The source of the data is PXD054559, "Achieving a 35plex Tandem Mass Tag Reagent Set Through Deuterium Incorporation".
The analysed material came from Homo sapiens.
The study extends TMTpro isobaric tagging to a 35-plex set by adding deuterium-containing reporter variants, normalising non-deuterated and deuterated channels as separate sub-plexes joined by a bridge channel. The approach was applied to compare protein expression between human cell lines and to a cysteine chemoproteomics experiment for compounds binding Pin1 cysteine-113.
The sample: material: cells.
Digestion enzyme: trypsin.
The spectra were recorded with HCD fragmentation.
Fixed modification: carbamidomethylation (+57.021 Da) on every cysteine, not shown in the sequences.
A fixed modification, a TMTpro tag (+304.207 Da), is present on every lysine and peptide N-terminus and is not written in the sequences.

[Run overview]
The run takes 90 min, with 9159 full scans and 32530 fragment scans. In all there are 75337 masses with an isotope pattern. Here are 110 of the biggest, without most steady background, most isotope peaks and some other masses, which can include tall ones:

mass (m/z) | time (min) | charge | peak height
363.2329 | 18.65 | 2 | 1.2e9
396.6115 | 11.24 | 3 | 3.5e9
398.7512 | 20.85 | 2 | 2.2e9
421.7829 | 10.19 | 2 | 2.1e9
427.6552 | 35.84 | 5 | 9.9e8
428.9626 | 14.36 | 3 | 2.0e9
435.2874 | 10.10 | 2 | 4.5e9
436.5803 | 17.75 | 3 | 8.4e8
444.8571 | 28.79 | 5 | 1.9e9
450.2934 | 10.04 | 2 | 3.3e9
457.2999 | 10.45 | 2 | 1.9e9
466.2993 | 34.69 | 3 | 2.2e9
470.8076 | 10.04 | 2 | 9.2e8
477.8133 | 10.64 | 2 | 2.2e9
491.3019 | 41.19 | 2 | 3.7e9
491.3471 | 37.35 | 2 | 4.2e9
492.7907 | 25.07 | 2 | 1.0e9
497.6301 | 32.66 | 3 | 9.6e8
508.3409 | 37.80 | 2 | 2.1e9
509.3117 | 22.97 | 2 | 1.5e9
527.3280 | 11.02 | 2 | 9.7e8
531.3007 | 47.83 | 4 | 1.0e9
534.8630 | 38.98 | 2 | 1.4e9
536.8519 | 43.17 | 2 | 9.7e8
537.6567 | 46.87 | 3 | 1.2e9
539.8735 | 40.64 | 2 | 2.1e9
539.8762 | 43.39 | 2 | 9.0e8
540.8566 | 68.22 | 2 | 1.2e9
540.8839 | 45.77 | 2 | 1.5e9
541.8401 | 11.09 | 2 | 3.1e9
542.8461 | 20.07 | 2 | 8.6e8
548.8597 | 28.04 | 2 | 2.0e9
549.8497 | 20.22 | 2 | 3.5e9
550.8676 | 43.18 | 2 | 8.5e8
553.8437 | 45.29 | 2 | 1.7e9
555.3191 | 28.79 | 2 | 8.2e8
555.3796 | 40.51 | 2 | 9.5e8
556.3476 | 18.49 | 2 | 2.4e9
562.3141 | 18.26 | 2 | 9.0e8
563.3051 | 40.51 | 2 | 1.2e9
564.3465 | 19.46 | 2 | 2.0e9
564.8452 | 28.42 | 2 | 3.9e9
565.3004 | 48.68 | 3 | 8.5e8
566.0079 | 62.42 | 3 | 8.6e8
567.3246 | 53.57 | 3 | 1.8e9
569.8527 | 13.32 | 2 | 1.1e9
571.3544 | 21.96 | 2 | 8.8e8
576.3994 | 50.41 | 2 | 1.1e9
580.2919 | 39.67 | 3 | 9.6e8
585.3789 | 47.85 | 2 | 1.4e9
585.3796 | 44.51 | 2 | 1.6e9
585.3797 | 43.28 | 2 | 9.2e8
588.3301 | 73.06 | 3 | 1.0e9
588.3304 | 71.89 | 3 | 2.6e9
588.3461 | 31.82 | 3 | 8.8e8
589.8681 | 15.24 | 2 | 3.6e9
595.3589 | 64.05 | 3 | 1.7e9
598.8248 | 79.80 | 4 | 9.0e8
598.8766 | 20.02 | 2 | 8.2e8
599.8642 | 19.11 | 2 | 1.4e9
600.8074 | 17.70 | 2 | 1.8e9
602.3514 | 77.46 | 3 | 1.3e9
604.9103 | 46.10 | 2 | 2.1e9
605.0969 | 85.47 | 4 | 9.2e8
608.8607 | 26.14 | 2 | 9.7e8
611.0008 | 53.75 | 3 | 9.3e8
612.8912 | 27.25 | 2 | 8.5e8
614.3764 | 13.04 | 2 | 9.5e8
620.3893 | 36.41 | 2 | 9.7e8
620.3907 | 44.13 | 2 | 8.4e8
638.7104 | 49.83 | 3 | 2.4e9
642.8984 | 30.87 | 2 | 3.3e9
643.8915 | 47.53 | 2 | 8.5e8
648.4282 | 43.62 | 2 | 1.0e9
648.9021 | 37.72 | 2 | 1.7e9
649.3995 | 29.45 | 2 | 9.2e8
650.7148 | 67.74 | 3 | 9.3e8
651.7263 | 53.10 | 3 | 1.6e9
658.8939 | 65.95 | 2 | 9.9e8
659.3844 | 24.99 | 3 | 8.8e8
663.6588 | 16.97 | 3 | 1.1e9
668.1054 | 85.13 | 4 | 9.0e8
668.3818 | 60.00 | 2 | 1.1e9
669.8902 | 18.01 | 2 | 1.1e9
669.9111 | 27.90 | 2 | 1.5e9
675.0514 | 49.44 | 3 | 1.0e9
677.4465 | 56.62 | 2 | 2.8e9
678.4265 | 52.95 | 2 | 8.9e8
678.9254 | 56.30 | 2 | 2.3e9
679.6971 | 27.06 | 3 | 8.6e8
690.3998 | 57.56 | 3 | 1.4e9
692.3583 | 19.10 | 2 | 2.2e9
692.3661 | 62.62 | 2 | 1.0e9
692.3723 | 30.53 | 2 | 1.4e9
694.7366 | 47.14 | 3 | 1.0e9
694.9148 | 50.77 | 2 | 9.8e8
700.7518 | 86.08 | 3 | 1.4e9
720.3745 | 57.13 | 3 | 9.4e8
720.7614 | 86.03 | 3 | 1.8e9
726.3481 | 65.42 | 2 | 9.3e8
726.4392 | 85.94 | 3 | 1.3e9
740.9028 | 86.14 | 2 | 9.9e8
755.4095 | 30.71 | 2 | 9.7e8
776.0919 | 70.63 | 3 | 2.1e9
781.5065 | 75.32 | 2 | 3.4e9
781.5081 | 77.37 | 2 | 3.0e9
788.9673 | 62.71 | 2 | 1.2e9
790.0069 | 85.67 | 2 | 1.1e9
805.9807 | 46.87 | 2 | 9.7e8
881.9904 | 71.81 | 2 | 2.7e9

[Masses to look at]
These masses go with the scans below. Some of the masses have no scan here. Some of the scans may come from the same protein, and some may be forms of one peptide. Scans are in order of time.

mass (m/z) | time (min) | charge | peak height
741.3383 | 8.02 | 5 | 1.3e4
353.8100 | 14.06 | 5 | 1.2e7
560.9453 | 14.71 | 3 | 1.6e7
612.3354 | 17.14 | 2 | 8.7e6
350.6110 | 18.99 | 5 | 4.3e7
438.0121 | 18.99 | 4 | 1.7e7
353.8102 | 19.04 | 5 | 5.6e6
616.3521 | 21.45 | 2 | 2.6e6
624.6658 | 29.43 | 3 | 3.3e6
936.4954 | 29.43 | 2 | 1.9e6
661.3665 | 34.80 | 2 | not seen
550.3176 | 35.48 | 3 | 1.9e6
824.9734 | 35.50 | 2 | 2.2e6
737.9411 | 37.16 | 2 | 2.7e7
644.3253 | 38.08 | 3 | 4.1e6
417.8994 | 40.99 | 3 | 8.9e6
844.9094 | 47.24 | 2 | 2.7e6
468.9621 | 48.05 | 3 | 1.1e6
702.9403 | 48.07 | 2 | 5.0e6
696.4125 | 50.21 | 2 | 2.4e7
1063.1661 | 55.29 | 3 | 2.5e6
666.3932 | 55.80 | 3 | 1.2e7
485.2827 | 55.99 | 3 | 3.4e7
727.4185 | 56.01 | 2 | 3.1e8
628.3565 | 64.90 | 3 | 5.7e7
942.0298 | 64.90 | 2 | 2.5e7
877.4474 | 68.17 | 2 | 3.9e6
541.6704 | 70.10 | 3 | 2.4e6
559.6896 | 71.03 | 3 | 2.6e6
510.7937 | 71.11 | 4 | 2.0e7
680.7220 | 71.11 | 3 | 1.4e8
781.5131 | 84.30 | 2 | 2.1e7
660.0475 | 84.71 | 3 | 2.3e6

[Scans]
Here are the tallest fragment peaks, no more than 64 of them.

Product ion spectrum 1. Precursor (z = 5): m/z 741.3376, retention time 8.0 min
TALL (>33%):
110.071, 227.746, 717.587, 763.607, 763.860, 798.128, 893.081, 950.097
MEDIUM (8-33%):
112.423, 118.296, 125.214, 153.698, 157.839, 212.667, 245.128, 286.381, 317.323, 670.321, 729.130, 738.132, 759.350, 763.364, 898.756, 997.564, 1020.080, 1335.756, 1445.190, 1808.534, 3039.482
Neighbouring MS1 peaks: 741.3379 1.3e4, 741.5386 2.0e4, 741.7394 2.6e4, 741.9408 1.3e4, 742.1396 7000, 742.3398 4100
Fragment annotation: none
Match: no peptide assigned

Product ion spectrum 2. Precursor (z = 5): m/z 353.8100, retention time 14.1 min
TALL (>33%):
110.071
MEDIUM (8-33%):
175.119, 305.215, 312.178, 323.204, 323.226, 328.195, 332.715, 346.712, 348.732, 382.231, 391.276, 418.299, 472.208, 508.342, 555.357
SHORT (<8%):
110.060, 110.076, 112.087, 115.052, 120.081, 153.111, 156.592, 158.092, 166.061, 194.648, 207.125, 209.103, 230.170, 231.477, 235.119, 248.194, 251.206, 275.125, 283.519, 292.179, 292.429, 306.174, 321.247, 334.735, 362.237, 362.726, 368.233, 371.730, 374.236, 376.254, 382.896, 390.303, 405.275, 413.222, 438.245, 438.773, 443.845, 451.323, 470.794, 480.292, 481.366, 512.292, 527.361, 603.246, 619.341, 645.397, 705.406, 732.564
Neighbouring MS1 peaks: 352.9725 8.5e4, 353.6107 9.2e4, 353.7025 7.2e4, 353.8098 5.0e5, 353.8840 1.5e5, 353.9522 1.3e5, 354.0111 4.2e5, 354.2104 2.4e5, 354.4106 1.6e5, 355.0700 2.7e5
Fragment annotation: 110.071: Imm-H, 207.125: int PH-28, 209.103: int HA, 231.477: b3(3+), 235.119: int PH, 275.125: int HH, 305.215: cleaved tag, 323.204: y3(2+), 346.712: b3(2+), 371.730: y4(2+), 382.231: b4(2+), 390.303: a1, 418.299: b1, 438.773: b5(2+), 451.323: y1, 508.342: y2, 512.292: b6(2+), 527.361: a2, 555.357: b2, 645.397: y3
Match: LHHALM[+15.9949]PHGK [very strong]

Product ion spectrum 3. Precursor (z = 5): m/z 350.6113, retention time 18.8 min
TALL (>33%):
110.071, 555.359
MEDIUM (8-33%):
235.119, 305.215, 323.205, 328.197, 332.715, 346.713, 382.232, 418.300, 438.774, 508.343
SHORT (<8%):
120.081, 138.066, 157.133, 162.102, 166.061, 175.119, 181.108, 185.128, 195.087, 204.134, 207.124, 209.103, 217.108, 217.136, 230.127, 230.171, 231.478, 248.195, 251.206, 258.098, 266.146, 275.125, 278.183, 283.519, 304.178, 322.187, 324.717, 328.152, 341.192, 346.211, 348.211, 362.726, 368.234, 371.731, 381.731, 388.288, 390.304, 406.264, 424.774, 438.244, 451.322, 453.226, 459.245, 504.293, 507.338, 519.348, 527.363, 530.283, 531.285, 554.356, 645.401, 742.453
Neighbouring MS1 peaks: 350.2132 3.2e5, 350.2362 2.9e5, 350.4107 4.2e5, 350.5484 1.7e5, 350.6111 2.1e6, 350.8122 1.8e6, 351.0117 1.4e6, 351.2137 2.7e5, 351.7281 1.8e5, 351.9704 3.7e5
Compared with scan 2, the neutral mass is about 15.99 Da lighter. Recurring here: scan 2's b3(3+), b4(2+), b5(2+), y1, y2, y3, y3(2+) and y4(2+). Moved by the same mass, divided by the ion's charge: that scan's b6(2+) to 504.293.
Fragment annotation: 110.071: Imm-H, 157.133: int AL-28, 181.108: int HA-28, 185.128: int AL, 195.087: int HG, 207.124: int PH-28, 209.103: int HA, 231.478: b3(3+), 235.119: int PH, 275.125: int HH, 278.183: b2(2+), 305.215: cleaved tag, 322.187: int HAL, 323.205: y3(2+), 346.713: b3(2+), 371.731: y4(2+), 382.232: b4(2+), 390.304: a1, 418.300: b1, 438.774: b5(2+), 451.322: y1, 453.226: int HALM, 459.245: int HHAL, 504.293: b6(2+), 508.343: y2, 527.363: a2, 555.359: b2, 645.401: y3, 742.453: y4
Match: LHHALMPHGK [very strong]

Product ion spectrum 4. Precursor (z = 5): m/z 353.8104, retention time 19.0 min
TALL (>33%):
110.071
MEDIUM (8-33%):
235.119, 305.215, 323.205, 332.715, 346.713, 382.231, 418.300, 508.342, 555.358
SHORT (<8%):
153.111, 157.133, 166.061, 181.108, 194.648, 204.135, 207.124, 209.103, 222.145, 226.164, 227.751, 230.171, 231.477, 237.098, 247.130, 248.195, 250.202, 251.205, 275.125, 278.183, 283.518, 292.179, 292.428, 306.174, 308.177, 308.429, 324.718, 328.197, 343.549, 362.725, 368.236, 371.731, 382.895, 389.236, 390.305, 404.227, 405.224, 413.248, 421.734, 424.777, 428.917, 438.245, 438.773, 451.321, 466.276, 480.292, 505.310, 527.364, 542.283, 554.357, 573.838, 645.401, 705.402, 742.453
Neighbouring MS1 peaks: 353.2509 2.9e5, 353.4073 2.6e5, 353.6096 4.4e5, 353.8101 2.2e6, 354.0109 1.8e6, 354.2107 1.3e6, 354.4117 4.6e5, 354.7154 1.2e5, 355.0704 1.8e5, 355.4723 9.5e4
Same precursor as scan 2, but 5 min later. The peaks in common include that scan's b3(3+), b4(2+), b5(2+), y1, y2, y3, y3(2+) and y4(2+).
Fragment annotation: 110.071: Imm-H, 181.108: int HA-28, 207.124: int PH-28, 209.103: int HA, 226.164: y1(2+), 231.477: b3(3+), 235.119: int PH, 247.130: int HH-28, 275.125: int HH, 278.183: b2(2+), 305.215: cleaved tag, 323.205: y3(2+), 346.713: b3(2+), 371.731: y4(2+), 382.231: b4(2+), 390.305: a1, 404.227: y8(3+), 418.300: b1, 438.773: b5(2+), 451.321: y1, 508.342: y2, 527.364: a2, 555.358: b2, 645.401: y3, 742.453: y4
Match: LHHALM[+15.9949]PHGK [very strong]

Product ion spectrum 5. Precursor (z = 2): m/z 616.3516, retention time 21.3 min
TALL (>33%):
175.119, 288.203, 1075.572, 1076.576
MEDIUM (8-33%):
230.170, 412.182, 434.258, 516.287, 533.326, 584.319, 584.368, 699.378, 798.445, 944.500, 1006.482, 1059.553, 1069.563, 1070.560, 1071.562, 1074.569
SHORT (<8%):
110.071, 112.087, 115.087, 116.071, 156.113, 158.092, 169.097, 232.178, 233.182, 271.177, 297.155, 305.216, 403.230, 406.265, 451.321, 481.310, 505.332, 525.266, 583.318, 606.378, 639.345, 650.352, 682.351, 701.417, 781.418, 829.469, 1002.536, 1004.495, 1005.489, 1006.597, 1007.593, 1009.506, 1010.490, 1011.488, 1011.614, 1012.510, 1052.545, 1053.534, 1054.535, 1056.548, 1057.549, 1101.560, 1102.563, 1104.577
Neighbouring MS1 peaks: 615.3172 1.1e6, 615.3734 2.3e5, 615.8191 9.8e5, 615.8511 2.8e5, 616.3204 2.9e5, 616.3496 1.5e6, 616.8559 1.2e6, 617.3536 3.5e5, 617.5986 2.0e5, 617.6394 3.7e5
Fragment annotation: 112.087: Imm-R-17, 158.092: y1-17, 169.097: int PA, 175.119: y1, 271.177: y2-17, 288.203: y2, 297.155: int PAQ, 305.216: cleaved tag, 403.230: y3, 406.265: a1, 412.182: int PAQD, 434.258: b1, 505.332: a2, 525.266: int PAQDL, 533.326: b2, 584.319: y5-18, 682.351: y6-17, 699.378: y6, 701.417: b4, 781.418: y7-17, 798.445: y7, 829.469: b5, 944.500: b6
Match: EVPAQDLR [very strong]

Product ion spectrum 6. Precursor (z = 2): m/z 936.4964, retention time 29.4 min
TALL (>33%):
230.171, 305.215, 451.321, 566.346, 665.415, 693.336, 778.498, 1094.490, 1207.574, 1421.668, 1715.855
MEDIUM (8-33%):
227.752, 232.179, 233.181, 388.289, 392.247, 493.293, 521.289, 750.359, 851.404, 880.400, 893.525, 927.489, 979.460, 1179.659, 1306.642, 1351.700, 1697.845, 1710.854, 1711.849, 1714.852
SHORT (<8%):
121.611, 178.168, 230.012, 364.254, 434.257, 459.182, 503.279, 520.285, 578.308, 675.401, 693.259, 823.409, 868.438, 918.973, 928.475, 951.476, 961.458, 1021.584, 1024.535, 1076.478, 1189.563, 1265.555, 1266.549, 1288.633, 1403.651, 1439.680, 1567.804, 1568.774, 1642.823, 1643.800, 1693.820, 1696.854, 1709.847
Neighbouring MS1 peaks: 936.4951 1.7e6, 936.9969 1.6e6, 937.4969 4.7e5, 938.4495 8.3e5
Fragment annotation: 305.215: cleaved tag, 364.254: a1, 392.247: b1, 451.321: y1, 493.293: a2, 503.279: b2-18, 521.289: b2, 566.346: y2, 578.308: b3, 665.415: y3, 693.336: b4, 750.359: b5, 778.498: y4, 823.409: a6, 851.404: b6, 893.525: y5, 927.489: precursor-18(2+), 961.458: b7-18, 979.460: b7, 1021.584: y6, 1076.478: b8-18, 1094.490: b8, 1179.659: y8, 1189.563: b9-18, 1207.574: b9, 1288.633: b10-18, 1306.642: b10, 1351.700: y10, 1403.651: b11-18, 1421.668: b11
Match: SEGDGTQDIVDK [very strong]

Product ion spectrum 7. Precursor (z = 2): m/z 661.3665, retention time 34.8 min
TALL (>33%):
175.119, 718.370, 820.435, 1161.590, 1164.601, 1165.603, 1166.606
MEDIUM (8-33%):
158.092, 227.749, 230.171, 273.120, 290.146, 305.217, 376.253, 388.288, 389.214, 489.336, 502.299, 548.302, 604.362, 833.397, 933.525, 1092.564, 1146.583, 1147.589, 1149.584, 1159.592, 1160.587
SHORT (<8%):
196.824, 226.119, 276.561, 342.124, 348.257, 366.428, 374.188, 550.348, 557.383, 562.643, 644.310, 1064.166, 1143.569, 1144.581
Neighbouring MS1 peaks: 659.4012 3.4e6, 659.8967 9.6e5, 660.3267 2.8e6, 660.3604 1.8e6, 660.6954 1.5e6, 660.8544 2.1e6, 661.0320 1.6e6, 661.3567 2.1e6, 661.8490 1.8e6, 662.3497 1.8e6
Fragment annotation: 158.092: y1-17, 175.119: y1, 273.120: y2-17, 290.146: y2, 305.217: cleaved tag, 348.257: a1, 376.253: b1, 389.214: y3, 489.336: b2, 502.299: y4, 604.362: b3, 718.370: y6, 820.435: b5, 833.397: y7, 933.525: b6
Match: AIDSELVDR [very strong]

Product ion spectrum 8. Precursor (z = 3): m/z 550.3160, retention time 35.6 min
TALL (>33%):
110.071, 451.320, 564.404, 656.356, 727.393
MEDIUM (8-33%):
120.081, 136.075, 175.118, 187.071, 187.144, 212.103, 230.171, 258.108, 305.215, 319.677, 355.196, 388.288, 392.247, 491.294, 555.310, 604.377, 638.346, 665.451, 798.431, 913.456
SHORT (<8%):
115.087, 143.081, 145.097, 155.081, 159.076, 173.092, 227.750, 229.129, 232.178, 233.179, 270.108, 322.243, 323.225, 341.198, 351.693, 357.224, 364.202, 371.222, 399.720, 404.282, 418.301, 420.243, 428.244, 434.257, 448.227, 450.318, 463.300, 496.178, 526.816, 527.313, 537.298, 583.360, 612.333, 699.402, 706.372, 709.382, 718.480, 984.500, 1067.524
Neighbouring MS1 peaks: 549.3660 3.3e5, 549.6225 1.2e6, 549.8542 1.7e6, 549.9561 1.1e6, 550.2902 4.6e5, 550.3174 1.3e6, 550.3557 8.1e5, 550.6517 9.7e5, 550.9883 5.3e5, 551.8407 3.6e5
Fragment annotation: 115.087: int AA-28, 136.075: Imm-Y, 143.081: int AA, 145.097: int TA-28, 155.081: int TA-18, 159.076: int AD-28, 173.092: int TA, 187.071: int AD, 258.108: int AAD, 305.215: cleaved tag, 392.247: b1, 451.320: y1, 527.313: a2, 537.298: b2-18, 555.310: b2, 564.404: y2, 638.346: b3-18, 656.356: b3, 665.451: y3, 699.402: a4, 709.382: b4-18, 718.480: y4-18, 727.393: b4, 798.431: b5, 913.456: b6, 984.500: b7, 1067.524: b8-18
Match: SYTAADATLK [very strong]

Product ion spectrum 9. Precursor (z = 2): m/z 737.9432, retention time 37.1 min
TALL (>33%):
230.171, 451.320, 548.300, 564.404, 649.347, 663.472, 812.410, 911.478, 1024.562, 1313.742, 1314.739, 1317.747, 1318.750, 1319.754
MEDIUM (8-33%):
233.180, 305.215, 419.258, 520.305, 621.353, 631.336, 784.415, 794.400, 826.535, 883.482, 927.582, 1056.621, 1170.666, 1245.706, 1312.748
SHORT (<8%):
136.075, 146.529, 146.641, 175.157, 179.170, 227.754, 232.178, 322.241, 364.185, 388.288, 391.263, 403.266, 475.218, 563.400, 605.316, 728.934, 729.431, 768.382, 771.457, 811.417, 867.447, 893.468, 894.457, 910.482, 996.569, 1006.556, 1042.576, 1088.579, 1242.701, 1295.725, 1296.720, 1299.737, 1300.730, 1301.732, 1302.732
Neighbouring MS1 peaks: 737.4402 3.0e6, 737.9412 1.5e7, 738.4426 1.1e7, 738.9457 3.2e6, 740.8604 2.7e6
Fragment annotation: 136.075: Imm-Y, 305.215: cleaved tag, 364.185: int TYV, 391.263: a1, 419.258: b1, 451.320: y1, 520.305: a2, 548.300: b2, 564.404: y2, 621.353: a3, 631.336: b3-18, 649.347: b3, 663.472: y3, 728.934: precursor-18(2+), 729.431: precursor-17(2+), 784.415: a4, 794.400: b4-18, 812.410: b4, 826.535: y4, 883.482: a5, 893.468: b5-18, 894.457: b5-17, 911.478: b5, 927.582: y5, 996.569: a6, 1006.556: b6-18, 1024.562: b6, 1056.621: y6
Match: NETYVLK [very strong]

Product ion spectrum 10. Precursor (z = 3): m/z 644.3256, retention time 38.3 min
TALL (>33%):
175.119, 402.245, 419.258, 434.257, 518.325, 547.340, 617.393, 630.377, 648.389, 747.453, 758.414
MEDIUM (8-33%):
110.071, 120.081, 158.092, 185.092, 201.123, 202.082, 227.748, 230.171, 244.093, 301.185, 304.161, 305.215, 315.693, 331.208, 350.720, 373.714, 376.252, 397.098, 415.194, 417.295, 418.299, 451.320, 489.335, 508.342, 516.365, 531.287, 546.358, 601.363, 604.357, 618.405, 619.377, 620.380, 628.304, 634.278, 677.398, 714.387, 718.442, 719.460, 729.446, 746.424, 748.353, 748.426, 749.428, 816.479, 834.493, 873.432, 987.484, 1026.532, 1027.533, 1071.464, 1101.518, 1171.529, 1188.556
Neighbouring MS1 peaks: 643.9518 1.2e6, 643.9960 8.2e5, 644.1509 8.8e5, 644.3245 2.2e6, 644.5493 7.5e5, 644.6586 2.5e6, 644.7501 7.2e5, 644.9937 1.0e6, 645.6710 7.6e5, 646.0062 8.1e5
Fragment annotation: none
Match: none found

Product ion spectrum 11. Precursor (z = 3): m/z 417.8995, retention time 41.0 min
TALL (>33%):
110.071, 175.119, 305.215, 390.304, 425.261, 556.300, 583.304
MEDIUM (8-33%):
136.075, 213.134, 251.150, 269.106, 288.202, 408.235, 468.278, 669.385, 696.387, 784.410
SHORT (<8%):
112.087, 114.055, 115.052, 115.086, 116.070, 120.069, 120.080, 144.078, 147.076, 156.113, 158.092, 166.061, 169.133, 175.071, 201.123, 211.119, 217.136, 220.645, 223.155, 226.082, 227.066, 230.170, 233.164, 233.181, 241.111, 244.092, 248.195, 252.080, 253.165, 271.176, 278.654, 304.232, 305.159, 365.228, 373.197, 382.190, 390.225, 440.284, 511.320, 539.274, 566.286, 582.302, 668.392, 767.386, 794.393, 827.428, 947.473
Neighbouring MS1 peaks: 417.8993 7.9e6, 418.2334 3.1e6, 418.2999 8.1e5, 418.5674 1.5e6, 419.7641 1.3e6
Fragment annotation: 110.071: Imm-H, 112.087: Imm-R-17, 136.075: Imm-Y, 158.092: y1-17, 175.119: y1, 213.134: y3(2+), 223.155: int HL-28, 241.111: int MH-28, 251.150: int HL, 269.106: int MH, 271.176: y2-17, 278.654: y4(2+), 288.202: y2, 305.215: cleaved tag, 382.190: int IMH, 408.235: y3-17, 425.261: y3, 440.284: a1, 468.278: b1, 539.274: y4-17, 556.300: y4, 583.304: b2, 668.392: a3, 669.385: y5, 696.387: b3, 767.386: y6-17, 784.410: y6, 827.428: b4
Match: YDIMHLR [very strong]

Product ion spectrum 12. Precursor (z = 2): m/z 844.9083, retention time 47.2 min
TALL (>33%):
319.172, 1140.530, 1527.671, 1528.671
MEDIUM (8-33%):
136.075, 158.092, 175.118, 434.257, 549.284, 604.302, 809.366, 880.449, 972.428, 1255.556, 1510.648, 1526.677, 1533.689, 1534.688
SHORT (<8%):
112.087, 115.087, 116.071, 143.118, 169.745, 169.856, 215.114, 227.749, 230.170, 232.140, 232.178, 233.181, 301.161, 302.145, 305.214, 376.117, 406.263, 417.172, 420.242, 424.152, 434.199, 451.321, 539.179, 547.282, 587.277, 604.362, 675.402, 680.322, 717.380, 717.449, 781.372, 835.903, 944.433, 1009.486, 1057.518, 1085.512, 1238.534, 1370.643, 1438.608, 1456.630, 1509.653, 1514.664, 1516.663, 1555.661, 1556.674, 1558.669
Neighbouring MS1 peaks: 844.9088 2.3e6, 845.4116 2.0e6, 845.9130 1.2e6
Fragment annotation: 112.087: Imm-R-17, 136.075: Imm-Y, 158.092: y1-17, 175.118: y1, 215.114: y2-17, 232.140: y2, 301.161: y3-18, 302.145: y3-17, 305.214: cleaved tag, 319.172: y3, 376.117: int DME, 406.263: a1, 417.172: y4-17, 424.152: int MEY, 434.199: y4, 434.257: b1, 539.179: int DMEY, 547.282: y5, 549.284: b2, 587.277: y6-17, 604.302: y6, 680.322: b3, 717.380: y7, 781.372: a4, 809.366: b4, 835.903: precursor-18(2+), 880.449: y8, 944.433: a5, 972.428: b5, 1009.486: y9, 1057.518: a6, 1085.512: b6, 1140.530: y10, 1238.534: y11-17, 1255.556: y11, 1370.643: b9
Match: EDMEYIGLDSGR [very strong]

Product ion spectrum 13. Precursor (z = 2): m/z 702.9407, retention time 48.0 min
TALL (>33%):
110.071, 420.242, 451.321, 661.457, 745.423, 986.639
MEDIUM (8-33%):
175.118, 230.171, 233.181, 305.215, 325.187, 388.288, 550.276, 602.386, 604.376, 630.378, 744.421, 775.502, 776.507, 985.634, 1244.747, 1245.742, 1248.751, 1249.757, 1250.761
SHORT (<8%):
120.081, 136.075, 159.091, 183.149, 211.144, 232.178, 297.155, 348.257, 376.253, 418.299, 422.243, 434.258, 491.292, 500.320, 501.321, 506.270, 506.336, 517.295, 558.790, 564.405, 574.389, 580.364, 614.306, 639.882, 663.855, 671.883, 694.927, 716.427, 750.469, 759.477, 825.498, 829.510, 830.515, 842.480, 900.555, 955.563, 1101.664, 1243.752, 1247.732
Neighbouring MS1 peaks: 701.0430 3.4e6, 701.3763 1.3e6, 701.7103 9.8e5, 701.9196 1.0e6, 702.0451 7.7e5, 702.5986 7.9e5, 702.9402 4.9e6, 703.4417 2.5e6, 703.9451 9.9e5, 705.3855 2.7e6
Fragment annotation: 305.215: cleaved tag, 325.187: int PLN, 420.242: b1, 422.243: int PLNP, 451.321: y1, 517.295: b2, 564.405: y2, 602.386: a3, 630.378: b3, 661.457: y3, 716.427: a4, 744.421: b4, 775.502: y4, 985.634: y6
Match: DPLNPIK [very strong]

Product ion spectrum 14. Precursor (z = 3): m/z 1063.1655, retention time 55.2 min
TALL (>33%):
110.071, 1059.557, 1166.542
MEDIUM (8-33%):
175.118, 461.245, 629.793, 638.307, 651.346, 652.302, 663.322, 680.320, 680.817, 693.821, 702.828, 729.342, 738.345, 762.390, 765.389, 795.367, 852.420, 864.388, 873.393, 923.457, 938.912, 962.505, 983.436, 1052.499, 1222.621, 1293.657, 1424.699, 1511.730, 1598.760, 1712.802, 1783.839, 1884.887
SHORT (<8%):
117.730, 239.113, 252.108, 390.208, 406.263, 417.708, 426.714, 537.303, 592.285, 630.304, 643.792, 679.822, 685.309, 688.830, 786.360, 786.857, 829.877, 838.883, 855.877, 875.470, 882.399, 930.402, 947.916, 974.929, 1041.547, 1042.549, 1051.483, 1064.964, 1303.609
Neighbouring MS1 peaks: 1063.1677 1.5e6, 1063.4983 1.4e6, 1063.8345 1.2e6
Fragment annotation: 110.071: Imm-H, 175.118: y1, 239.113: int HT, 252.108: int NH, 390.208: y3, 406.263: b1, 461.245: y4, 537.303: b2, 592.285: y5, 643.792: b9-17(2+), 651.346: b3, 652.302: b9(2+), 663.322: y6, 693.821: b10-18(2+), 702.828: b10(2+), 729.342: b11-18(2+), 738.345: b11(2+), 762.390: y7, 765.389: b4, 786.360: b12-18(2+), 786.857: b12-17(2+), 795.367: b12(2+), 829.877: b13-18(2+), 838.883: b13(2+), 852.420: b5, 873.393: b14-18(2+), 875.470: y8, 882.399: b14(2+), 923.457: b6, 938.912: b15-18(2+), 947.916: b15(2+), 962.505: y9, 974.929: b16-17(2+), 983.436: b16(2+), 1041.547: y10-18, 1042.549: y10-18 iso1, 1052.499: b7, 1059.557: y10, 1064.964: b17(2+), 1166.542: b8, 1222.621: y11, 1293.657: y12, 1303.609: b9, 1424.699: y13, 1511.730: y14, 1598.760: y15, 1712.802: y16, 1783.839: y17, 1884.887: y18
Match: TMNNSAENHTANSSMAYPSLVAMASQR [very strong]

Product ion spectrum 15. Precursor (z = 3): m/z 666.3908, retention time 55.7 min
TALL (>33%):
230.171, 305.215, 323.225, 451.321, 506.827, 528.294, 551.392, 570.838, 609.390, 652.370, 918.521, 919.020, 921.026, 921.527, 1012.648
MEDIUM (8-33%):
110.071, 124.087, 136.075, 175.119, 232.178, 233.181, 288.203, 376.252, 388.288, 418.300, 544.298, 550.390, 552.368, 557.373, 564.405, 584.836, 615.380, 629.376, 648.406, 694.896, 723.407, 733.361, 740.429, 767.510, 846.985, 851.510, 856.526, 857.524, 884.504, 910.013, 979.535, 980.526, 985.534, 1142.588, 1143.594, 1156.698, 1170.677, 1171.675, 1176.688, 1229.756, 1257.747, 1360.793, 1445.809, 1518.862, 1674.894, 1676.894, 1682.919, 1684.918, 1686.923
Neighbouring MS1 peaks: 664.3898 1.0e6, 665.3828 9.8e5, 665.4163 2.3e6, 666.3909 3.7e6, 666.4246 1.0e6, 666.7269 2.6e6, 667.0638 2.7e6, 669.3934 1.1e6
Fragment annotation: 305.215: cleaved tag, 418.300: b1, 451.321: y1, 506.827: b6(2+), 552.368: y2, 557.373: b2-17, 609.390: y3, 629.376: b9(2+), 694.896: b10(2+), 723.407: b11(2+), 740.429: y4, 767.510: b4-17, 985.534: y7, 1012.648: b6, 1156.698: b8, 1229.756: a9, 1257.747: b9, 1445.809: b11
Match: LRPLLDSGTMGTK [strong]

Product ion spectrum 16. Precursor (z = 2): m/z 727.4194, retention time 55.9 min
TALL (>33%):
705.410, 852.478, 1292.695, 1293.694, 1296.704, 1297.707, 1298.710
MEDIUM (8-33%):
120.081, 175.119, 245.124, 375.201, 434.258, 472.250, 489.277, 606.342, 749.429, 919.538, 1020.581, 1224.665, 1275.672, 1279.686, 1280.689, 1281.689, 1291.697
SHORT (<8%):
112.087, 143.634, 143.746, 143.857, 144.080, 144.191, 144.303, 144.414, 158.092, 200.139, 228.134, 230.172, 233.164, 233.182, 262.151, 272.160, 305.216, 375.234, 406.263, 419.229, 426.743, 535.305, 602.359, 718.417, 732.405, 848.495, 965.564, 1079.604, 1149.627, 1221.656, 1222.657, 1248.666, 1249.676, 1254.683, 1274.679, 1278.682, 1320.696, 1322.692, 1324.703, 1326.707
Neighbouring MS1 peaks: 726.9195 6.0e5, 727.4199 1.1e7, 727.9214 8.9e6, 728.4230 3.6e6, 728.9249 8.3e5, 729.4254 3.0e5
Fragment annotation: 112.087: Imm-R-17, 120.081: Imm-F, 158.092: y1-17, 175.119: y1, 245.124: y2-17, 262.151: y2, 272.160: int TAV, 305.216: cleaved tag, 375.201: int FIN, 375.234: y3, 406.263: a1, 419.229: int TAVF, 434.258: b1, 472.250: y4-17, 489.277: y4, 535.305: b2, 602.359: y5, 606.342: b3, 705.410: b4, 718.417: precursor-18(2+), 732.405: y6-17, 749.429: y6, 848.495: y7, 852.478: b5, 919.538: y8, 965.564: b6, 1020.581: y9, 1079.604: b7
Match: ETAVFINISR [very strong]

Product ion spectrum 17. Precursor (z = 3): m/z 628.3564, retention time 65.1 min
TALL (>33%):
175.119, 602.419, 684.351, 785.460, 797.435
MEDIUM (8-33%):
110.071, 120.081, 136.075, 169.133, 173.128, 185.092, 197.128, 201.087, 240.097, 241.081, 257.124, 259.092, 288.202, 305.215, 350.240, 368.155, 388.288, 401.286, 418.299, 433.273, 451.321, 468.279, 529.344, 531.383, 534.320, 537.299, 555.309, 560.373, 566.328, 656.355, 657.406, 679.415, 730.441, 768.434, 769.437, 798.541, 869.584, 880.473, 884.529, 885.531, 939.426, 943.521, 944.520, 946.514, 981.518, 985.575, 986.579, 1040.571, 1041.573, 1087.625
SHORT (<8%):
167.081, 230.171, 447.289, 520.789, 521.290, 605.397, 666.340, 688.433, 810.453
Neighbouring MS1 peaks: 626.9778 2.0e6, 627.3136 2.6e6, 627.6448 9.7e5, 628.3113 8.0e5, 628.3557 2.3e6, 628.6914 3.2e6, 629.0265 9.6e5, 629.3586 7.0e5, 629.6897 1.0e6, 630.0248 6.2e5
Fragment annotation: 136.075: Imm-Y, 175.119: y1, 288.202: y2, 305.215: cleaved tag, 401.286: y3, 468.279: b1, 529.344: y4, 537.299: b2-18, 555.309: b2, 656.355: a3, 657.406: y5, 666.340: b3-18, 684.351: b3, 768.434: y6-17, 769.437: a4, 785.460: y6, 797.435: b4, 880.473: b5-18, 884.529: y7, 885.531: y7 iso1, 981.518: b6-18, 985.575: y8
Match: YSELTTVQQQLIR [very strong]

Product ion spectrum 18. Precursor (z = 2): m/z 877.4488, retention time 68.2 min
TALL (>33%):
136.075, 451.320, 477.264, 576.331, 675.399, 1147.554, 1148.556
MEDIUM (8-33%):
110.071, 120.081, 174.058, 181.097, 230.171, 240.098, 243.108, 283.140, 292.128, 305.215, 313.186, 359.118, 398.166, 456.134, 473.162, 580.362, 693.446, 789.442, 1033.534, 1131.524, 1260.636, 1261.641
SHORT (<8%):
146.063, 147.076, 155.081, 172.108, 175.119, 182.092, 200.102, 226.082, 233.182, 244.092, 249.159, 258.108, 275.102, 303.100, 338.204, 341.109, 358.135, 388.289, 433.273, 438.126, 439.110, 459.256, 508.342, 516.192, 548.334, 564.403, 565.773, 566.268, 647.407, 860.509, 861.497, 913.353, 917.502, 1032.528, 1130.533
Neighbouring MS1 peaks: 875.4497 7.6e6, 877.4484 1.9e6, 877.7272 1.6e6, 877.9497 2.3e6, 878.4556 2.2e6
Fragment annotation: 136.075: Imm-Y, 172.108: int QA-28, 200.102: int QA, 243.108: int NQ, 244.092: int QD, 292.128: int YQ, 305.215: cleaved tag, 313.186: y3-18, 358.135: int NQD, 359.118: int QDD, 459.256: b2-18, 473.162: int NQDD, 477.264: b2, 548.334: a3, 576.331: b3, 647.407: a4, 675.399: b4, 789.442: b5, 917.502: b6, 1032.528: b7, 1130.533: b8-17, 1147.554: b8, 1260.636: b9, 1261.641: b9 iso1
Match: GDVVNQDDLYQAL [very strong]

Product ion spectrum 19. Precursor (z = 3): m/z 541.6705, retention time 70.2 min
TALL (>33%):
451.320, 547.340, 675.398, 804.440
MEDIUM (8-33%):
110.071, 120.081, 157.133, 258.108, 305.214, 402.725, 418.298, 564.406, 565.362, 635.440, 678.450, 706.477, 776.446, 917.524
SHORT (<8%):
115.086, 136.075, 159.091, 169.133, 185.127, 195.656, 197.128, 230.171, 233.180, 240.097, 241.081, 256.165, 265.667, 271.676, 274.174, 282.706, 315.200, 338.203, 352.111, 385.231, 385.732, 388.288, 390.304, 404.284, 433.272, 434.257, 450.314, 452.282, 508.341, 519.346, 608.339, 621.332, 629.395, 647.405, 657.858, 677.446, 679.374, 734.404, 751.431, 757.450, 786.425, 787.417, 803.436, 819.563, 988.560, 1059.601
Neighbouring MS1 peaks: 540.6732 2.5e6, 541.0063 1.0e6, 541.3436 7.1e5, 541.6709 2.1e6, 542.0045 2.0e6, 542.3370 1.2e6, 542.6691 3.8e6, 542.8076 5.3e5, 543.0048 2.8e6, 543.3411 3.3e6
Fragment annotation: 157.133: int LA-28, 185.127: int LA, 240.097: int EQ-18, 256.165: int LAA, 258.108: int EQ, 282.706: y2(2+), 305.214: cleaved tag, 390.304: a1, 418.298: b1, 451.320: y1, 519.346: a2, 547.340: b2, 564.406: y2, 635.440: y3, 647.405: a3, 675.398: b3, 706.477: y4, 776.446: a4, 786.425: b4-18, 787.417: b4-17, 804.440: b4, 819.563: y5, 917.524: b5, 988.560: b6, 1059.601: b7
Match: IEQELAAIK [very strong]

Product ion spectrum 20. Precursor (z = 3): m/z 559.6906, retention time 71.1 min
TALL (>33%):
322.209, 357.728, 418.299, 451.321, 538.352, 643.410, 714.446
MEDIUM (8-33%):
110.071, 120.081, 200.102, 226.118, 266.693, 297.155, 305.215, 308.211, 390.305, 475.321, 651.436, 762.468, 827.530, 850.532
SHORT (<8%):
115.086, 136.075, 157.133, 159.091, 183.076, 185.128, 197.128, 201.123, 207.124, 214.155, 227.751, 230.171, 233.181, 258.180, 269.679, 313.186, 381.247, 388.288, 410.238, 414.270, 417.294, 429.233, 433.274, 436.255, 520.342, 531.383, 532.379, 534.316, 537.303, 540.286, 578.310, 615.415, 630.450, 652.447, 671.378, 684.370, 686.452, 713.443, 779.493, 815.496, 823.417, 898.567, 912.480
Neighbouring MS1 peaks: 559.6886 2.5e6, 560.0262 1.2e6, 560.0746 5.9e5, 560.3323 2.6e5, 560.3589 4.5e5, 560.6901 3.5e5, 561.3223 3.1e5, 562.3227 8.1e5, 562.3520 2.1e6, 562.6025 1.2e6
Fragment annotation: 157.133: int AI-28, 185.128: int AI, 200.102: int QA, 201.123: int LS, 226.118: int PQ, 269.679: y2(2+), 297.155: int PQA, 305.215: cleaved tag, 313.186: int QAI, 381.247: y4-18(2+), 390.305: a1, 410.238: int PQAI, 418.299: b1, 451.321: y1, 520.342: y2-18, 538.352: y2, 615.415: a3, 643.410: b3, 651.436: y3, 686.452: a4, 714.446: b4, 762.468: y4-17, 779.493: y4, 827.530: b5, 850.532: y5, 898.567: b6
Match: IPQAIAQLSK [very strong]

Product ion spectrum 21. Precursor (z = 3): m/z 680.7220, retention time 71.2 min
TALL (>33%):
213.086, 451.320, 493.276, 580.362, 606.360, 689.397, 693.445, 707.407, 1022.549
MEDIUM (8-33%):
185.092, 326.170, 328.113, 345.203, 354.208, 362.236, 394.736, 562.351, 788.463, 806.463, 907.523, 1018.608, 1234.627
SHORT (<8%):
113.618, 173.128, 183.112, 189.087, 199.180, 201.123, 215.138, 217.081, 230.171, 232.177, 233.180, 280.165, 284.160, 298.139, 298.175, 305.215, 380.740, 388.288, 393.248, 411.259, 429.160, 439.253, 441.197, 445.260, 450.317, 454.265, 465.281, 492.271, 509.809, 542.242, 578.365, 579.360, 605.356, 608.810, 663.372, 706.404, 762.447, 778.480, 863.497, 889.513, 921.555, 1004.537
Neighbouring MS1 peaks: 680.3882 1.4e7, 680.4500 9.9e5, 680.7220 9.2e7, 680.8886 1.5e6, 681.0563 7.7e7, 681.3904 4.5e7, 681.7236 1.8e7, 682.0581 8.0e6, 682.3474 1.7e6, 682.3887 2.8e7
Fragment annotation: 173.128: int TV-28, 183.112: int TV-18, 185.092: int DP-28, 189.087: int TD-28, 201.123: int TV, 213.086: int DP, 215.138: int IT, 217.081: int TD, 305.215: cleaved tag, 326.170: int PDL, 328.113: int DPD, 362.236: b1, 429.160: int TDPD, 439.253: int PDLI, 441.197: int DPDL, 451.320: y1, 465.281: a2, 493.276: b2, 509.809: y6(2+), 562.351: y2-18, 578.365: a3, 580.362: y2, 606.360: b3, 689.397: b4-18, 693.445: y3, 707.407: b4, 788.463: b5-18, 889.513: b6-18, 907.523: b6, 921.555: y5, 1004.537: b7-18, 1018.608: y6, 1022.549: b7, 1234.627: b9
Match: GMITVTDPDLIEK [very strong]

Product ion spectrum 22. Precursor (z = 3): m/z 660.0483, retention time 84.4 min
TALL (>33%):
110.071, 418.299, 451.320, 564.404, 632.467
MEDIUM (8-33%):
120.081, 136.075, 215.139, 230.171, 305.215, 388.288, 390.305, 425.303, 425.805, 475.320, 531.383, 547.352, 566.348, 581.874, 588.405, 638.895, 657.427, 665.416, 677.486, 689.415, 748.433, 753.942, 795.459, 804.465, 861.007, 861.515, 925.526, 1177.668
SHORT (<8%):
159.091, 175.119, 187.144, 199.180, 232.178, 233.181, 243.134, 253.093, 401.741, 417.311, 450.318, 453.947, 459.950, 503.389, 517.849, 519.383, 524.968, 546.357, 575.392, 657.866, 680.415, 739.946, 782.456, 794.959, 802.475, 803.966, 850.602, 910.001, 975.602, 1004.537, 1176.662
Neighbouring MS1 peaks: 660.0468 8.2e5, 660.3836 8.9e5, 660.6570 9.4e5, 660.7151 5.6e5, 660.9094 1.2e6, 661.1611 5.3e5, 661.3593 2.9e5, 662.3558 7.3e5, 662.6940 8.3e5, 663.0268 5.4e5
Fragment annotation: 110.071: Imm-H, 305.215: cleaved tag, 401.741: y4(2+), 451.320: y1, 475.320: b2, 566.348: y2, 588.405: b3, 665.416: y3, 748.433: b4, 802.475: y4, 861.515: b5, 1004.537: y6, 1176.662: b8
Match: GLLCLLSDHVDK [very strong]

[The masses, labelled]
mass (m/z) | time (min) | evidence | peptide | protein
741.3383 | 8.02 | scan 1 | unlabelled | -
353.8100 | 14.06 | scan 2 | LHHALM[+15.9949]PHGK | NDUFA9
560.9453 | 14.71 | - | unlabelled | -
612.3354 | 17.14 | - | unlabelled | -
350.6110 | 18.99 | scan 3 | LHHALMPHGK | NDUFA9
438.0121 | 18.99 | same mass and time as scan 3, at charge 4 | LHHALMPHGK | NDUFA9
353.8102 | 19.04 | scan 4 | LHHALM[+15.9949]PHGK | NDUFA9
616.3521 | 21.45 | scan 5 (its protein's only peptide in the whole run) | EVPAQDLR | CDC7 (rests on one peptide)
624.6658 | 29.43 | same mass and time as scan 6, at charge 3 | SEGDGTQDIVDK | RIF1
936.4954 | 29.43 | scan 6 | SEGDGTQDIVDK | RIF1
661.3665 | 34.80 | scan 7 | AIDSELVDR | XPOT
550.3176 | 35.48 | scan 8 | SYTAADATLK | UBA6
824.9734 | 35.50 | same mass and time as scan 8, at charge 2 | SYTAADATLK | UBA6
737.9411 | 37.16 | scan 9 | NETYVLK | RIF1
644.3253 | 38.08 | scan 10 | unlabelled | -
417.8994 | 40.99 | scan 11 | YDIMHLR | NDUFA9
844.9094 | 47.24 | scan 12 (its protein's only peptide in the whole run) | EDMEYIGLDSGR | CLASP1 (rests on one peptide)
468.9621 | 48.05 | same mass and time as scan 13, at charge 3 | DPLNPIK | PPA1
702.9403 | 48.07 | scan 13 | DPLNPIK | PPA1
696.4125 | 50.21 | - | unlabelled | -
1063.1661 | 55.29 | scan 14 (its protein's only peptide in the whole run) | TMNNSAENHTANSSMAYPSLVAMASQR | IGBP1 (rests on one peptide)
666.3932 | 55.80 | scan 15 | LRPLLDSGTMGTK | UBA6
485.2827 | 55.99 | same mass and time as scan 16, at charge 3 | ETAVFINISR | GRHPR
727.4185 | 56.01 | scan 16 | ETAVFINISR | GRHPR
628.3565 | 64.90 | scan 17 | YSELTTVQQQLIR | XPOT
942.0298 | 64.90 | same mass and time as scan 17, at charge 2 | YSELTTVQQQLIR | XPOT
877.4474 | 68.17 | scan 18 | GDVVNQDDLYQAL | GRHPR
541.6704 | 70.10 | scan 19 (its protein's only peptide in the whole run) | IEQELAAIK | COL12A1 (rests on one peptide)
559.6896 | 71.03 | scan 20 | IPQAIAQLSK | NDUFA9
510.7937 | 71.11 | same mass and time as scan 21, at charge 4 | GMITVTDPDLIEK | UBA6
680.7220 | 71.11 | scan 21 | GMITVTDPDLIEK | UBA6
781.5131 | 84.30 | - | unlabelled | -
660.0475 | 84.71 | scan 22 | GLLCLLSDHVDK | GRHPR

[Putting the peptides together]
- Scans 2, 3, 4, 11 and 20: 3 peptides of NADH dehydrogenase [ubiquinone] 1 alpha subcomplex subunit 9, mitochondrial (NDUFA9, Q16795). These scans cover residues 36-45, 89-95 and 148-157 of its 377 residues.
- Scans 6 and 9: 2 peptides of Telomere-associated protein RIF1 (RIF1, Q5UIP0). These scans cover residues 245-251 and 1513-1524 of its 2472 residues.
- Scans 7 and 17: 2 peptides of Exportin-T (XPOT, O43592). These scans cover residues 68-80 and 148-156 of its 962 residues.
- Scans 8, 15 and 21: 3 peptides of Ubiquitin-like modifier-activating enzyme 6 (UBA6, A0AVT1). These scans cover residues 491-503, 522-531 and 585-597 of its 1052 residues.
- Scans 16, 18 and 22: 3 peptides of Glyoxylate reductase/hydroxypyruvate reductase (GRHPR, Q9UBQ7). These scans cover residues 54-65 and 236-258 of its 328 residues.